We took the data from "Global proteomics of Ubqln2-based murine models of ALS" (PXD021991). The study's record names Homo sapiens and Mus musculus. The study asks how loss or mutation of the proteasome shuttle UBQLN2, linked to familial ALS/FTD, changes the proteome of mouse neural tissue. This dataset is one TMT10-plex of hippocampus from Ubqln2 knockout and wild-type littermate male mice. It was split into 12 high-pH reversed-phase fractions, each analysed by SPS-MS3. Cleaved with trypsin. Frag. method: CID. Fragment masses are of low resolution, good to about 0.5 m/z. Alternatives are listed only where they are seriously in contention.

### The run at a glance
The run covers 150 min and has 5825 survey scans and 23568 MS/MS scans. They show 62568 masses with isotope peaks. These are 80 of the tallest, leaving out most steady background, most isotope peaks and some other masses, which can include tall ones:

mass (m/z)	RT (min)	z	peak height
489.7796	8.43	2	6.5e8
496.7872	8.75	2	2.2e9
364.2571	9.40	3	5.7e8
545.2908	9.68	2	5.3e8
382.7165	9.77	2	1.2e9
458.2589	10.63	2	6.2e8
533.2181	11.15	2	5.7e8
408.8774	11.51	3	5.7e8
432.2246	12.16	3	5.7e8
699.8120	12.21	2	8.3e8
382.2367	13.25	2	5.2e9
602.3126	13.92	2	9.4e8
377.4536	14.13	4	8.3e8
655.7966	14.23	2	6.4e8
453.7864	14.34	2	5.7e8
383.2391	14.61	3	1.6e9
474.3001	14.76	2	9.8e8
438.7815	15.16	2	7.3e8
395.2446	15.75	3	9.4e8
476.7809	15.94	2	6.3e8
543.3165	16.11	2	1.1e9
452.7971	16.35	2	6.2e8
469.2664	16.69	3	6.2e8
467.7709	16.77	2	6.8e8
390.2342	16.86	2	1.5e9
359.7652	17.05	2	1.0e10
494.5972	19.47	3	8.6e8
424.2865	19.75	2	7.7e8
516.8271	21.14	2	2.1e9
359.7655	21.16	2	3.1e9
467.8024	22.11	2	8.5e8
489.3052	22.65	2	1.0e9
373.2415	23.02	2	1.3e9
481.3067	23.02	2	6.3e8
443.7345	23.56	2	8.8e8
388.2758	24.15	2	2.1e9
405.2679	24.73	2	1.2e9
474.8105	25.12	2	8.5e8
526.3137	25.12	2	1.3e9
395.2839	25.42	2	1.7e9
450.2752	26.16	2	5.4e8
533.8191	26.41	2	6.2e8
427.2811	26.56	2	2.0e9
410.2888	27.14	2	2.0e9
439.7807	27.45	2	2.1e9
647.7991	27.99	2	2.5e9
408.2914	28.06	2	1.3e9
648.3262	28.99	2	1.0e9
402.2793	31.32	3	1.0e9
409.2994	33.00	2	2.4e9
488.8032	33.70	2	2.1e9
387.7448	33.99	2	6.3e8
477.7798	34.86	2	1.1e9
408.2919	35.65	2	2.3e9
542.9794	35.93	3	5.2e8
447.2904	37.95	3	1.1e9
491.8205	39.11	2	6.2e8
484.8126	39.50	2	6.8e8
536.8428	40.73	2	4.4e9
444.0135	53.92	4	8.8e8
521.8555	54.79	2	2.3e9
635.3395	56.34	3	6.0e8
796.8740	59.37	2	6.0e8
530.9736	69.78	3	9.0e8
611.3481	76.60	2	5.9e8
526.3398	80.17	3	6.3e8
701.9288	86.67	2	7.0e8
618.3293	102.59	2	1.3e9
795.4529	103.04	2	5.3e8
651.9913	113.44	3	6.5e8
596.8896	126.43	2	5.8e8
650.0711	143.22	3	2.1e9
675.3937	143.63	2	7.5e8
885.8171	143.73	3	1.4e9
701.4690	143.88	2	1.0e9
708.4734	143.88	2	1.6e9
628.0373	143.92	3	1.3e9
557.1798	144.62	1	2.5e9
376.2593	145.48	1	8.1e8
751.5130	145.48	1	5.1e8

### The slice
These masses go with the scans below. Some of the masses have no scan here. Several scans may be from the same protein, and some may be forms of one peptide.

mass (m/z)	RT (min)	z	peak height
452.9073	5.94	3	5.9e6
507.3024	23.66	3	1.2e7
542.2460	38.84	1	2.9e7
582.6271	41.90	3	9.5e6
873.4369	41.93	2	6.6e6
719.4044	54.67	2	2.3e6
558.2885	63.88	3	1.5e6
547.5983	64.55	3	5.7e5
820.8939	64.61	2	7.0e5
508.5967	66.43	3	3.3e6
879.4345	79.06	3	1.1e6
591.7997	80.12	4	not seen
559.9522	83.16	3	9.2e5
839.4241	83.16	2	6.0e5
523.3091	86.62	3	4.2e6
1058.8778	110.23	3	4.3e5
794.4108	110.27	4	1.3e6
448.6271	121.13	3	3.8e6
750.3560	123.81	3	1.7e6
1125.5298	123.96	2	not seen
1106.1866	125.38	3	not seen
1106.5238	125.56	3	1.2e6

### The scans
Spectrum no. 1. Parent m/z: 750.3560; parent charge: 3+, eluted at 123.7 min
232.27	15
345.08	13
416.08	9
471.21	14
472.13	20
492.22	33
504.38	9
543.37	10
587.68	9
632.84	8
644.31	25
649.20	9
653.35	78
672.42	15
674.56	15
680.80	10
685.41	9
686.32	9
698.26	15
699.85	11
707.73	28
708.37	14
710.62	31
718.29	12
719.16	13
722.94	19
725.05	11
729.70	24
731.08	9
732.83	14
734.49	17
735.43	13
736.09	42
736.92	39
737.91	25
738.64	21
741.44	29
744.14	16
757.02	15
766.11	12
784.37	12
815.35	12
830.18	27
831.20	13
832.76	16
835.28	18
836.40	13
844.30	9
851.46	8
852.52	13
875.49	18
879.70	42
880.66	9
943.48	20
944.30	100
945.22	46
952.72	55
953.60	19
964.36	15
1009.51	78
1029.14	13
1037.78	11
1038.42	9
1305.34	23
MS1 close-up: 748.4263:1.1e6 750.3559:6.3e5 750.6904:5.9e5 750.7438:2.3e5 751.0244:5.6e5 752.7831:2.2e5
Fragment annotation:
ion	m/z
y3 +LGR	345.08
y4 +F	492.22
y6 +DE	736.09
y7 +V	835.28
y8 +E	964.36
y11 +PED	1305.34
y11^2	653.35
y12^2 +N	710.62
b6	830.18
b7 +N	944.30
b11^2	707.73
b14^2 +VDE	879.70
b15^2 +F	952.72
b16^2 +L	1009.51
b17^2 +G	1037.78
y6-17	719.16
b6 isotope	831.20
b7 isotope	945.22
Best hit: (tmt)-NAQESANPEDEVDEFLGR, 99%
Source protein: Adenylate cyclase type 5 (Adcy5, P84309)

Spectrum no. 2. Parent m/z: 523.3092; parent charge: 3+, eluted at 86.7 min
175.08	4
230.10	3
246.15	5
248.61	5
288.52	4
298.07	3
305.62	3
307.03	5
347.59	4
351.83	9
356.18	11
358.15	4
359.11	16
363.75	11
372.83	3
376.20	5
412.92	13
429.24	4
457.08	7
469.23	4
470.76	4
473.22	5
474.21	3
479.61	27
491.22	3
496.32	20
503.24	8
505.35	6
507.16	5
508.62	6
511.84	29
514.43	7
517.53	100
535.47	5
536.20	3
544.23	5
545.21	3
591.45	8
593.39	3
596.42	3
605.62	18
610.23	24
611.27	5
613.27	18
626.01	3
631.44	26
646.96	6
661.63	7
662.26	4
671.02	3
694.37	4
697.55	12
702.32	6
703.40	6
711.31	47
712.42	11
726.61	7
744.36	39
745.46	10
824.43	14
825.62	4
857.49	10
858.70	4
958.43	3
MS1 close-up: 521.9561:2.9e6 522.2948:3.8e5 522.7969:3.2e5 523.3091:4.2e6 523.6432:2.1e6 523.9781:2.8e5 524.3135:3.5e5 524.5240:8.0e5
Fragment annotation:
ion	m/z
y1 +R	175.08
y2 +A	246.15
y3 +L	359.11
y4 +H	496.32
y4^2	248.61
y5 +N	610.23
y5^2	305.62
y6 +T	711.31
y6^2	356.18
y7 +L	824.43
y7^2	412.92
y8^2 +L	469.23
b1 +(tmt)-Q	358.15
b3 +VS	544.23
b4 +S	631.44
b5 +L	744.36
b6 +L	857.49
b7 +T	958.43
b7^2	479.61
b11^2	697.55
b4-18	613.27
b9^2 or y11^2	605.62
precursor-18^3	517.53
y5 isotope	611.27
y6 isotope	712.42
b5 isotope	745.46
y7 isotope	825.62
Best hit: (tmt)-QVSSLLTNHLAR, 99%
Source protein: HECT domain E3 ubiquitin protein ligase 4 (Hectd4, E9Q2E4)

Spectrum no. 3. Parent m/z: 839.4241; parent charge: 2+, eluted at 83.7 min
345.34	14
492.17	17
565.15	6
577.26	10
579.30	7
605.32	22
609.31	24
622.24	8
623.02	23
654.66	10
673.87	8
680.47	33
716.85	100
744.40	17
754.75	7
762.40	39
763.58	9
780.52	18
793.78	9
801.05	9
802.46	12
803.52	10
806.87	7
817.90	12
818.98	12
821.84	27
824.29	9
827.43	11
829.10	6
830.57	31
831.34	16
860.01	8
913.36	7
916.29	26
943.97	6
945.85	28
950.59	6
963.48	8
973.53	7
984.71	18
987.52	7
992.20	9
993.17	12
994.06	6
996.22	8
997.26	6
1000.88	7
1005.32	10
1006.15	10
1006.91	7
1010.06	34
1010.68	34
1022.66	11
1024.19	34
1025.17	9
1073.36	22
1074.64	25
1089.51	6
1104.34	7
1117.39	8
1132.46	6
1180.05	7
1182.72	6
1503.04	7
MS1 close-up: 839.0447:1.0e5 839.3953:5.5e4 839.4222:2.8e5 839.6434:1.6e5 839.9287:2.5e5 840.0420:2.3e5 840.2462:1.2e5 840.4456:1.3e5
Fragment annotation:
ion	m/z
y7	762.40
y10 +PVD	1073.36
b1 +(tmt)-D	345.34
b2 +F	492.17
b3 +L	605.32
b6 +PVD	916.29
b8 +TS	1104.34
a3	577.26
precursor-18^2	830.57
y7 isotope	763.58
Best hit: (tmt)-DFLPVDTSNNNGR, 99%
Source protein: Receptor-type tyrosine-protein phosphatase delta (Ptprd, Q64487)

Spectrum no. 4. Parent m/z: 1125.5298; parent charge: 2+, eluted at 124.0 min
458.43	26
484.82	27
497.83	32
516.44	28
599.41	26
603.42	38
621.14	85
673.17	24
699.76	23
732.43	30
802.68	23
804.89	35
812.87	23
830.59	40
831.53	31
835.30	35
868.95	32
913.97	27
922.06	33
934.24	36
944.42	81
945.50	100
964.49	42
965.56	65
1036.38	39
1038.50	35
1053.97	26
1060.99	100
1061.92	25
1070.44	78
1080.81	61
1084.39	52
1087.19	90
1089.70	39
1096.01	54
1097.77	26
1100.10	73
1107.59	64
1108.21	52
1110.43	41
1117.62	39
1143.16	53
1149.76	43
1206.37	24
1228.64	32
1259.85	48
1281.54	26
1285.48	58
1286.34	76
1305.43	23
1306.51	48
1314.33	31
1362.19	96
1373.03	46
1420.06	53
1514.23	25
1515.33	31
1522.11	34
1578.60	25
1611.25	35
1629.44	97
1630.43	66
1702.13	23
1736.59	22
Fragment annotation:
ion	m/z
y5	621.14
y7 +VD	835.30
y8 +E	964.49
y11 +PED	1305.43
y14 +SAN(deam)	1578.60
b10	1286.34
b12 +EV	1514.23
b13 +D	1629.44
b13 isotope	1630.43
Best hit: (tmt)-NAQESAN(deam)PEDEVDEFLGR, 15% or (tmt)-NAQESANPEDEVDEFLGR picked at isotope +1, 10% or (tmt)-N(deam)AQESANPEDEVDEFLGR, 10%
Source protein: Adenylate cyclase type 5 (Adcy5, P84309), if the peptide is right

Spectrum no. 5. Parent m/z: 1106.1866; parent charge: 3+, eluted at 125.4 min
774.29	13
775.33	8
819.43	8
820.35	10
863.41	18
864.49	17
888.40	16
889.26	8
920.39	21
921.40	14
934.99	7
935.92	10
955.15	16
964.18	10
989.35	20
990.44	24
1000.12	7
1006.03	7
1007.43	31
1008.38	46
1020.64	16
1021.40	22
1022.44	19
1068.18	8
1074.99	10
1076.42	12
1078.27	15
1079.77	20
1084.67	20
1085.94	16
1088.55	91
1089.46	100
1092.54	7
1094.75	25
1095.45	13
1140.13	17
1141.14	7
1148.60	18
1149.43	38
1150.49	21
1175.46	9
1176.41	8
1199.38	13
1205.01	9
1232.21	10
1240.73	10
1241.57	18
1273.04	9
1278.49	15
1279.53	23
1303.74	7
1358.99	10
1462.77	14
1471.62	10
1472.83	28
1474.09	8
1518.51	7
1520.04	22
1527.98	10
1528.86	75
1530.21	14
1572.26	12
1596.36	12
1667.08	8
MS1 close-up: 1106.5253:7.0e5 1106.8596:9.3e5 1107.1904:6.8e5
Fragment annotation:
ion	m/z
y7	819.43
y8 +T	920.39
y9 +T	1021.40
y10 +A	1092.54
y11 +G	1149.43
y12 +E	1278.49
b5	774.29
b6 +N	888.40
b7 +T	989.35
b9 +GE	1175.46
b19^2	1084.67
b21^2 +GA	1148.60
b27^2	1471.62
b27-18^2	1462.77
b5 isotope	775.33
b6 isotope	889.26
y8 isotope	921.40
y11 isotope	1150.49
b9 isotope	1176.41
Best hit: (tmt)-TTQDVNTGEGSEFADSGIEGATTDTDLLSR, 90%
Source protein: Rho guanine nucleotide exchange factor TIAM1 (Tiam1, Q60610)

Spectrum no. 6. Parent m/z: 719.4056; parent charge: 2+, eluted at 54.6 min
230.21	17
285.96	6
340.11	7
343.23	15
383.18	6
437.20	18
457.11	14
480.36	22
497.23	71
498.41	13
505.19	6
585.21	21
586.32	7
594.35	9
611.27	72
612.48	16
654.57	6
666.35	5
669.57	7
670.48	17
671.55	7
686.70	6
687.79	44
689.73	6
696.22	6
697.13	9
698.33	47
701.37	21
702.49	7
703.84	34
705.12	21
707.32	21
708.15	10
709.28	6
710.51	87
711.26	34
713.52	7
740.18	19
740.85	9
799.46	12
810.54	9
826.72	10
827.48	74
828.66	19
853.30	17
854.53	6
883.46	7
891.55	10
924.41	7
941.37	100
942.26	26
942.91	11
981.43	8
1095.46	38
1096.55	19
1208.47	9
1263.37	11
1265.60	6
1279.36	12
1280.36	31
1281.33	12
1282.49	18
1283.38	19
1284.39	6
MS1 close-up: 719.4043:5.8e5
Fragment annotation:
ion	m/z
y4	497.23
y5 +N	611.27
y6 +E	740.18
y7 +L	853.30
y8 +Q	981.43
y9 +N	1095.46
b1 +(tmt)-L	343.23
b2 +N	457.11
b3 +Q	585.21
b4 +L	698.33
b5 +E	827.48
b6 +N	941.37
y3-17	383.18
b6-17	924.41
precursor-18^2	710.51
y4 isotope	498.41
b3 isotope	586.32
b5 isotope	828.66
b6 isotope	942.26
y9 isotope	1096.55
Best hit: (tmt)-LNQLENPPQR, 99%
Source protein: Actin-associated protein FAM107A (Fam107a, Q78TU8)

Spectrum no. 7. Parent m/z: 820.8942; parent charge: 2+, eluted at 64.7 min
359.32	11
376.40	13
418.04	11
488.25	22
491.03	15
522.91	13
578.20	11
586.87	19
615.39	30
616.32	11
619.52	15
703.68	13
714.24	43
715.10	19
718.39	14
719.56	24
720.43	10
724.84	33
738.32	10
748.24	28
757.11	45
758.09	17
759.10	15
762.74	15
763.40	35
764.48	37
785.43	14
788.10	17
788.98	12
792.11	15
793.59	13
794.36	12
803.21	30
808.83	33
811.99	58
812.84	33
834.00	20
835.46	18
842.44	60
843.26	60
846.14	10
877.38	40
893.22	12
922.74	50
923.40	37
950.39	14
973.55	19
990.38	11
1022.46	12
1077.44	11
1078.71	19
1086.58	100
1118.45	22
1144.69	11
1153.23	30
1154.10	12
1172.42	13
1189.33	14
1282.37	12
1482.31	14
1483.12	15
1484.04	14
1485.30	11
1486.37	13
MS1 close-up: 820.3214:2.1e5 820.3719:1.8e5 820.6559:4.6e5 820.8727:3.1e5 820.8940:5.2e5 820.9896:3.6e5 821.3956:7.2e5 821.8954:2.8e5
Fragment annotation:
ion	m/z
y6	764.48
y7 +E	893.22
y8 +E	1022.46
y9 +M	1153.23
y10 +E	1282.37
b1 +(tmt)-E	359.32
b2 +E	488.25
b4 +ME	748.24
b5 +E	877.38
b6 +L	990.38
b7 +Q	1118.45
b8 +A	1189.33
b8-17	1172.42
precursor-18^2	811.99
y9 isotope	1154.10
Best hit: (tmt)-EEMEELQAYNR, 99%
Source protein: Adenylate cyclase type 5 (Adcy5, P84309) (or a close relative)

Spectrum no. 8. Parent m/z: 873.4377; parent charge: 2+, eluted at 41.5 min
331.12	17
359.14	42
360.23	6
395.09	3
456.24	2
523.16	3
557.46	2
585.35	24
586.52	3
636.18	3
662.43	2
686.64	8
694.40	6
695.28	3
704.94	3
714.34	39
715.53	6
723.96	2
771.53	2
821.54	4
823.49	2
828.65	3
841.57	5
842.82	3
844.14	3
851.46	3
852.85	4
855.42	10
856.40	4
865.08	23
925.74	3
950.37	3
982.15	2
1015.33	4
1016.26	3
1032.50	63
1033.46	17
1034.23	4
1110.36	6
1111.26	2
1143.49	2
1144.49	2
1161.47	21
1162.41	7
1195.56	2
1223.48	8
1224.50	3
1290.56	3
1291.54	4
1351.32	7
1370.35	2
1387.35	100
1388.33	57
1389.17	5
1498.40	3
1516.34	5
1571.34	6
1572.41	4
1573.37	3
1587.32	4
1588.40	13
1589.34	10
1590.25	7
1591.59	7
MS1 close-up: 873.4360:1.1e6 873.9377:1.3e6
Fragment annotation:
ion	m/z
y3 +GYR	395.09
y4 +Q	523.16
y5 +I	636.18
y9	1032.50
y10 +E	1161.47
y11 +E	1290.56
y12 +P	1387.35
y12^2	694.40
b1 +(tmt)-E	359.14
b2 +P	456.24
b3 +E	585.35
b4 +E	714.34
b8	1110.36
b9 +I	1223.48
y9-17	1015.33
y10-18	1143.49
a1	331.12
a9	1195.56
b1 isotope	360.23
b3 isotope	586.52
b4 isotope	715.53
y9-17 isotope	1016.26
y9 isotope	1033.46
b8 isotope	1111.26
y10 isotope	1162.41
b9 isotope	1224.50
y12 isotope	1388.33
Best hit: (tmt)-EPEEPNGQIQGYR, 99%
Source protein: Receptor-type tyrosine-protein phosphatase delta (Ptprd, Q64487)

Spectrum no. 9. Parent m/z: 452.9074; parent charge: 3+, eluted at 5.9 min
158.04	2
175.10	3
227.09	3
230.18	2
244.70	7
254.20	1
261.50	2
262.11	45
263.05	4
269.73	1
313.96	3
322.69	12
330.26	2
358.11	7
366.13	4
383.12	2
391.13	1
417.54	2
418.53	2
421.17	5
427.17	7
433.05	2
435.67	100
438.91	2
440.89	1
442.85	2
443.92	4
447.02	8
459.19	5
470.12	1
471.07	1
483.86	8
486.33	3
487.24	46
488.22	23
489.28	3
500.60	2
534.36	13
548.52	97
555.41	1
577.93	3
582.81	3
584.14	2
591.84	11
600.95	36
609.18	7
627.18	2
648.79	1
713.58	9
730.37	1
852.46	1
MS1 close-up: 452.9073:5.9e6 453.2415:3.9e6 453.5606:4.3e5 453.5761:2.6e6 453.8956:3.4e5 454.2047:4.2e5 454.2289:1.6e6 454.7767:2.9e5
Fragment annotation:
ion	m/z
y1 +R	175.10
y2 +S	262.11
y4^2 +PE	244.70
y5^2 +R	322.69
b1 +(tmt)-Q	358.11
b2 +E	487.24
b6^2	483.86
b7^2 +E	548.52
b8^2 +S	591.84
y1-17	158.04
b8-18^2	582.81
a2	459.19
y7^2 or b5^2	435.67
Best hit: (tmt)-QEPERPESR, 99%
Source protein: 5'-AMP-activated protein kinase subunit gamma-2 (Prkag2, Q91WG5)

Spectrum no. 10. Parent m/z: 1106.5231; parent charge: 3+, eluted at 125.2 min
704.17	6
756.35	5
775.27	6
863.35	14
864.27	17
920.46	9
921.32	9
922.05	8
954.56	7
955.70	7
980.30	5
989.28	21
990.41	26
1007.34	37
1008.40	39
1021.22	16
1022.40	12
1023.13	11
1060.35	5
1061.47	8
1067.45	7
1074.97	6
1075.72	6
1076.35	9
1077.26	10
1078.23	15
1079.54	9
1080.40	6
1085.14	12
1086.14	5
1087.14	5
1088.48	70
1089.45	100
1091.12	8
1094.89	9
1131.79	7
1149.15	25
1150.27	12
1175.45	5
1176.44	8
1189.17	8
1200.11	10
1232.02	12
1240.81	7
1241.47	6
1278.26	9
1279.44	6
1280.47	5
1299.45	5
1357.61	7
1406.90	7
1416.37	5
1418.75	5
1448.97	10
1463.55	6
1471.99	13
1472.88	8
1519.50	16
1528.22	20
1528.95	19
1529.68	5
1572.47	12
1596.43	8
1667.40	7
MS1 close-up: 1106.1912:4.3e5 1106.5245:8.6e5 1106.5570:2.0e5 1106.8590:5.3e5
Fragment annotation:
ion	m/z
y6	704.17
y8 +TD	920.46
y9 +T	1021.22
y11 +GA	1149.15
y12 +E	1278.26
b7	989.28
b9 +GE	1175.45
b25^2	1357.61
b27^2 +DL	1471.99
b28^2 +L	1528.22
y19-18^2	990.41
b5-18	756.35
y9 isotope	1022.40
y11 isotope	1150.27
y12 isotope	1279.44
Best hit: (tmt)-TTQDVNTGEGSEFADSGIEGATTDTDLLSR picked at isotope +1, 70%
Source protein: Rho guanine nucleotide exchange factor TIAM1 (Tiam1, Q60610), if the peptide is right

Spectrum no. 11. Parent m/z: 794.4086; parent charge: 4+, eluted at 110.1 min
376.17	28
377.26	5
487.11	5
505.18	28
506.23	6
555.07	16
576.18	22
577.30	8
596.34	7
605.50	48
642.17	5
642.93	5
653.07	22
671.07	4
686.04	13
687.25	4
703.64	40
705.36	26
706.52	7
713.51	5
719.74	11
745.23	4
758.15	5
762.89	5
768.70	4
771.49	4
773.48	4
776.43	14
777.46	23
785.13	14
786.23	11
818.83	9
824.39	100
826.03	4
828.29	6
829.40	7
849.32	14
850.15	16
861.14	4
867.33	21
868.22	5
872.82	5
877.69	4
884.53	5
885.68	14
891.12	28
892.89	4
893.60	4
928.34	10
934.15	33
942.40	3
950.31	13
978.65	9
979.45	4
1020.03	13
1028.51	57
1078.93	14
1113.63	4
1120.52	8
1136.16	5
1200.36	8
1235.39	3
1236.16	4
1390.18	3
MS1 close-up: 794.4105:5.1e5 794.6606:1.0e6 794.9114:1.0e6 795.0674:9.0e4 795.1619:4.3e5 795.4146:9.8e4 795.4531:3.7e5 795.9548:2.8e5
Fragment annotation:
ion	m/z
y1 +K(tmt)	376.17
y2 +E	505.18
y3 +A	576.18
y4 +E	705.36
y5 +A	776.43
y8 +TDQ	1120.52
y14^2	885.68
b8^2	555.07
b9^2 +T	605.50
b11^2 +PV	703.64
b12^2 +Y	785.13
b13^2 +E	849.32
b14^2 +S	892.89
b15^2 +N	950.31
b16^2 +G	978.65
b17^2 +V	1028.51
b18^2 +T	1078.93
b19^2 +D	1136.16
y1 isotope	377.26
y2 isotope	506.23
y3 isotope	577.30
y4 isotope	706.52
Best hit: (tmt)-AIALC(cam)HNVTPVYESNGVTDQAEAEK(tmt), 99%
Source protein: Probable phospholipid-transporting ATPase IIA (Atp9a, O70228)

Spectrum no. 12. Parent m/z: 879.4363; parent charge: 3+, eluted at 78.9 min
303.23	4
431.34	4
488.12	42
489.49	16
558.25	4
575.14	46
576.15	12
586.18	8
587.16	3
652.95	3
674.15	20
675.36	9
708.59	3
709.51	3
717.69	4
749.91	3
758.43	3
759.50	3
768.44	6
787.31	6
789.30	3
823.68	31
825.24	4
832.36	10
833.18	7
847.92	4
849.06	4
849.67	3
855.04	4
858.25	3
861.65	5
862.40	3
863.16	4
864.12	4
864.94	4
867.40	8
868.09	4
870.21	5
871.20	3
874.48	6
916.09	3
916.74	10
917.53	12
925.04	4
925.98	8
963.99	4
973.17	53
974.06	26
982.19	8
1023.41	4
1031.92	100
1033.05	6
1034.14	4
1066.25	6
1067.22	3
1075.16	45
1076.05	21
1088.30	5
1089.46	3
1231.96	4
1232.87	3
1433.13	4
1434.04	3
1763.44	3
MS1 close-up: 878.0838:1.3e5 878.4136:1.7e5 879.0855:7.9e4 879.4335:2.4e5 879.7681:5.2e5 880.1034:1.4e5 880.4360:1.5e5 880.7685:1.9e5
Fragment annotation:
ion	m/z
y4	488.12
y5 +S	575.14
y6 +V	674.15
y7 +L	787.31
y8 +S	874.48
b3 +(tmt)-QEV	586.18
b8	1088.30
b13^2	832.36
b17^2	1031.92
b13-18^2	823.68
a3	558.25
b15-18^2 or b15-17^2	916.74
b18^2 or y20^2	1075.16
y5 isotope	576.15
b3 isotope	587.16
b8 isotope	1089.46
Best hit: (tmt)-QEVSGTEQDTETEVSLVSGQQR, 99%
Source protein: Ankyrin-1 (Ank1, Q02357)

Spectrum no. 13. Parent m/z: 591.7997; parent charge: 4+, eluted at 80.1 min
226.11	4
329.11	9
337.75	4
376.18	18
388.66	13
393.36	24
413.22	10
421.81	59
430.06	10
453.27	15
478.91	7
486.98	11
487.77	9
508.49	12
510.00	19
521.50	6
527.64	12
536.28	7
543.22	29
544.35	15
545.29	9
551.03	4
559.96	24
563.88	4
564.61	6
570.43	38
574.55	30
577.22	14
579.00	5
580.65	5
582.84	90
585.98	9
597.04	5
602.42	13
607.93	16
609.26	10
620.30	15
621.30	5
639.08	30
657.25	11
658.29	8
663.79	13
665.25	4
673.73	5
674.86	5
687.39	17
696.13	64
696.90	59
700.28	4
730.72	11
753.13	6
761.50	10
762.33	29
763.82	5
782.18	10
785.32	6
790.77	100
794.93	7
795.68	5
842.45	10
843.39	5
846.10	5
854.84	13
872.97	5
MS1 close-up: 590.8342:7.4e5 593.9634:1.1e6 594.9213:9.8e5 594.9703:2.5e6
Fragment annotation:
ion	m/z
y1 +K(tmt)	376.18
y3 +DE	620.30
y4^2 +R	388.66
y5^2 +E	453.27
y6^2 +L	510.00
y7^2 +E	574.55
y8^2 +E	639.08
y9^2 +D	696.13
y10^2 +M	762.33
y10^3	508.49
y11^2 +G	790.77
y12^2 +Q	854.84
b2 +(tmt)-EA	430.06
b3 +I	543.22
b4 +N	657.25
b5 +Q	785.32
b6 +G	842.45
b6^2	421.81
b9^2 +MDE	609.26
b10^2 +E	673.73
b12^2 +LE	794.93
b13^2 +R	872.97
y3 isotope	621.30
b6 isotope	843.39
Best hit: (tmt)-EAINQGMDEELERDEK(tmt), 99%
Source protein: Pyruvate dehydrogenase E1 component subunit beta, mitochondrial (Pdhb, Q9D051)

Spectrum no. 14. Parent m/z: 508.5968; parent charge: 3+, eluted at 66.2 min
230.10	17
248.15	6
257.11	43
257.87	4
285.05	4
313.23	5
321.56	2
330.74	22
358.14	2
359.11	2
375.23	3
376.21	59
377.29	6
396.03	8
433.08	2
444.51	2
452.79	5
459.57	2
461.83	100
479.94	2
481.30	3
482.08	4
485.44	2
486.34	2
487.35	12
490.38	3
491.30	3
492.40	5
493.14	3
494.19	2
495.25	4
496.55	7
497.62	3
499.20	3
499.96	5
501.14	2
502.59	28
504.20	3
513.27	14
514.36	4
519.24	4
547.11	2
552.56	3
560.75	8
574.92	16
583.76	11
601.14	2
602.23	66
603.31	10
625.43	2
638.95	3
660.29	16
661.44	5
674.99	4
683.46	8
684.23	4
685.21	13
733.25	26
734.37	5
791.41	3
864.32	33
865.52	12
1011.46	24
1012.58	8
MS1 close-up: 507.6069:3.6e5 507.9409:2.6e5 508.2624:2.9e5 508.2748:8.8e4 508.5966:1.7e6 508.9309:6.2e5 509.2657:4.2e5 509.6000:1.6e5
Fragment annotation:
ion	m/z
y1 +K(tmt)	376.21
y2 +H	513.27
y2^2	257.11
y3 +F	660.29
y3^2	330.74
y4 +M	791.41
y4^2	396.03
y5^2 +M	461.83
y6^2 +D	519.24
y7^2 +E	583.76
b2 +(tmt)-QE	487.35
b3 +D	602.23
b4 +M	733.25
b5 +M	864.32
b6 +F	1011.46
y2-18	495.25
b7^2 or y7-18^2	574.92
precursor-18^3	502.59
y1 isotope	377.29
y2 isotope	514.36
b3 isotope	603.31
y3 isotope	661.44
b4 isotope	734.37
b6 isotope	1012.58
Best hit: (tmt)-QEDMMFHK(tmt), 99%
Source protein: Adenylate cyclase type 5 (Adcy5, P84309)

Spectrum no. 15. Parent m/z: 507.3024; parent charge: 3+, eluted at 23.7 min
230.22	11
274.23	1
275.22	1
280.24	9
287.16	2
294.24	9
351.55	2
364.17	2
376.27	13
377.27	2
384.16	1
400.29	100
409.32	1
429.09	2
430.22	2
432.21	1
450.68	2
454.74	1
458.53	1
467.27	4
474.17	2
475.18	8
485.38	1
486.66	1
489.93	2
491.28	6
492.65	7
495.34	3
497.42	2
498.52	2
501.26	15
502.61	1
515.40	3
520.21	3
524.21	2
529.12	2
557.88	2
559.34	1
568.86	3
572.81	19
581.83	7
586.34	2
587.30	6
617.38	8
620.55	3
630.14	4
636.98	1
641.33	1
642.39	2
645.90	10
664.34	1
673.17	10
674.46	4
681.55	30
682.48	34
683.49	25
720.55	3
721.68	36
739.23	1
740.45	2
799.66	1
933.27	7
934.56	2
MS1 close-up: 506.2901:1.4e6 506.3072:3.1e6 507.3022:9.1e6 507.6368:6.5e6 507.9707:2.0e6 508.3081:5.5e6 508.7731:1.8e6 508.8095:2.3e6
Fragment annotation:
ion	m/z
y1 +K(tmt)	376.27
y2 +D	491.28
y4 +TE	721.68
y6 +PD	933.27
y6^2	467.27
b1 +(tmt)-K(tmt)	587.30
b1^2	294.24
b3^2 +PD	400.29
b5^2 +TE	515.40
b6^2 +D	572.81
precursor-18^3	501.26
y1 isotope	377.27
Best hit: (tmt)-K(tmt)PDTEDK(tmt), 98%
Source protein: Calcium uptake protein 1, mitochondrial (Micu1, Q8VCX5)

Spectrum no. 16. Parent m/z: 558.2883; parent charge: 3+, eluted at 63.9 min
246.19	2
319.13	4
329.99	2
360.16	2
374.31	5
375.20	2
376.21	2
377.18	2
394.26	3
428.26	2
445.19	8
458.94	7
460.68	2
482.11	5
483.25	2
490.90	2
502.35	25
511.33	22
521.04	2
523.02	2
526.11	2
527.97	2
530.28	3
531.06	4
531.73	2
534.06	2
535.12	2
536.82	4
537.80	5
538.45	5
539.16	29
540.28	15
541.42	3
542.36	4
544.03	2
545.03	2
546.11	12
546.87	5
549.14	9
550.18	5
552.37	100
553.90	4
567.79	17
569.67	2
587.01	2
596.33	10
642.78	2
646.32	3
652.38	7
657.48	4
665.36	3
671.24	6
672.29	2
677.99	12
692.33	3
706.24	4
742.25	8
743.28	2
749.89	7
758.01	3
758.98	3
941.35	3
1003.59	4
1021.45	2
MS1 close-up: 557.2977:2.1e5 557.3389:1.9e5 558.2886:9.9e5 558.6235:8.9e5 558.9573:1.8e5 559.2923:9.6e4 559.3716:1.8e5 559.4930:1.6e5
Fragment annotation:
ion	m/z
y3 +GSR	319.13
y5 +GY	539.16
y6 +L	652.38
b4	692.33
b8	1021.45
b9^2 +L	567.79
b10^2 +G	596.33
b11^2 +Y	677.99
b13^2 +GS	749.89
b8-18^2	502.35
b8^2 or b3-18	511.33
precursor-18^3	552.37
Best hit: (tmt)-VAEYGGNTLGYGSR, 99%
Source protein: HECT domain E3 ubiquitin protein ligase 4 (Hectd4, E9Q2E4)

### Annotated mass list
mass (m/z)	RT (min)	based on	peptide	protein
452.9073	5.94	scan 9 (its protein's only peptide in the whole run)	(tmt)-QEPERPESR	Prkag2 (rests on one peptide)
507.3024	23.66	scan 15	(tmt)-K(tmt)PDTEDK(tmt)	Micu1
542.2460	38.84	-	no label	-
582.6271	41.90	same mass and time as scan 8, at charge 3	(tmt)-EPEEPNGQIQGYR	Ptprd
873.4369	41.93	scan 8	(tmt)-EPEEPNGQIQGYR	Ptprd
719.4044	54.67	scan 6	(tmt)-LNQLENPPQR	Fam107a
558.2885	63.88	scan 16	(tmt)-VAEYGGNTLGYGSR	Hectd4
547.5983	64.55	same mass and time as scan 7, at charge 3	(tmt)-EEMEELQAYNR	Adcy5 (or a close relative)
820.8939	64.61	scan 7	(tmt)-EEMEELQAYNR	Adcy5 (or a close relative)
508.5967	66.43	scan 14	(tmt)-QEDMMFHK(tmt)	Adcy5
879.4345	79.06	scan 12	(tmt)-QEVSGTEQDTETEVSLVSGQQR	Ank1
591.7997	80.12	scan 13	(tmt)-EAINQGMDEELERDEK(tmt)	Pdhb
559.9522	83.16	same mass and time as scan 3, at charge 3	(tmt)-DFLPVDTSNNNGR	Ptprd
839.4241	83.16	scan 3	(tmt)-DFLPVDTSNNNGR	Ptprd
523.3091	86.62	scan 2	(tmt)-QVSSLLTNHLAR	Hectd4
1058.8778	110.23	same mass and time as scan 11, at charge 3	(tmt)-AIALC(cam)HNVTPVYESNGVTDQAEAEK(tmt)	Atp9a
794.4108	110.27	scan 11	(tmt)-AIALC(cam)HNVTPVYESNGVTDQAEAEK(tmt)	Atp9a
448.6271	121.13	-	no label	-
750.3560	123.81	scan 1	(tmt)-NAQESANPEDEVDEFLGR	Adcy5
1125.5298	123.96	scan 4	(tmt)-NAQESAN(deam)PEDEVDEFLGR (only a guess)	Adcy5, if the peptide is right
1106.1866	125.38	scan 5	(tmt)-TTQDVNTGEGSEFADSGIEGATTDTDLLSR	Tiam1
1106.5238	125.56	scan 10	(tmt)-TTQDVNTGEGSEFADSGIEGATTDTDLLSR picked at isotope +1 (uncertain)	Tiam1, if the peptide is right

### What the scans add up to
- Scans 1, 7 and 14: 3 peptides of Adenylate cyclase type 5 (Adcy5, P84309). These scans cover residues 453-460, 706-723 and 1028-1038 of its 1262 residues. 1 of the peptides could also come from a close relative. Scan 4 may belong here too.
- Scans 2 and 16: 2 peptides of HECT domain E3 ubiquitin protein ligase 4 (Hectd4, E9Q2E4). These scans cover residues 1124-1137 and 1778-1789 of its 4418 residues.
- Scans 3 and 8: 2 peptides of Receptor-type tyrosine-protein phosphatase delta (Ptprd, Q64487). These scans cover residues 162-174 and 440-452 of its 1912 residues.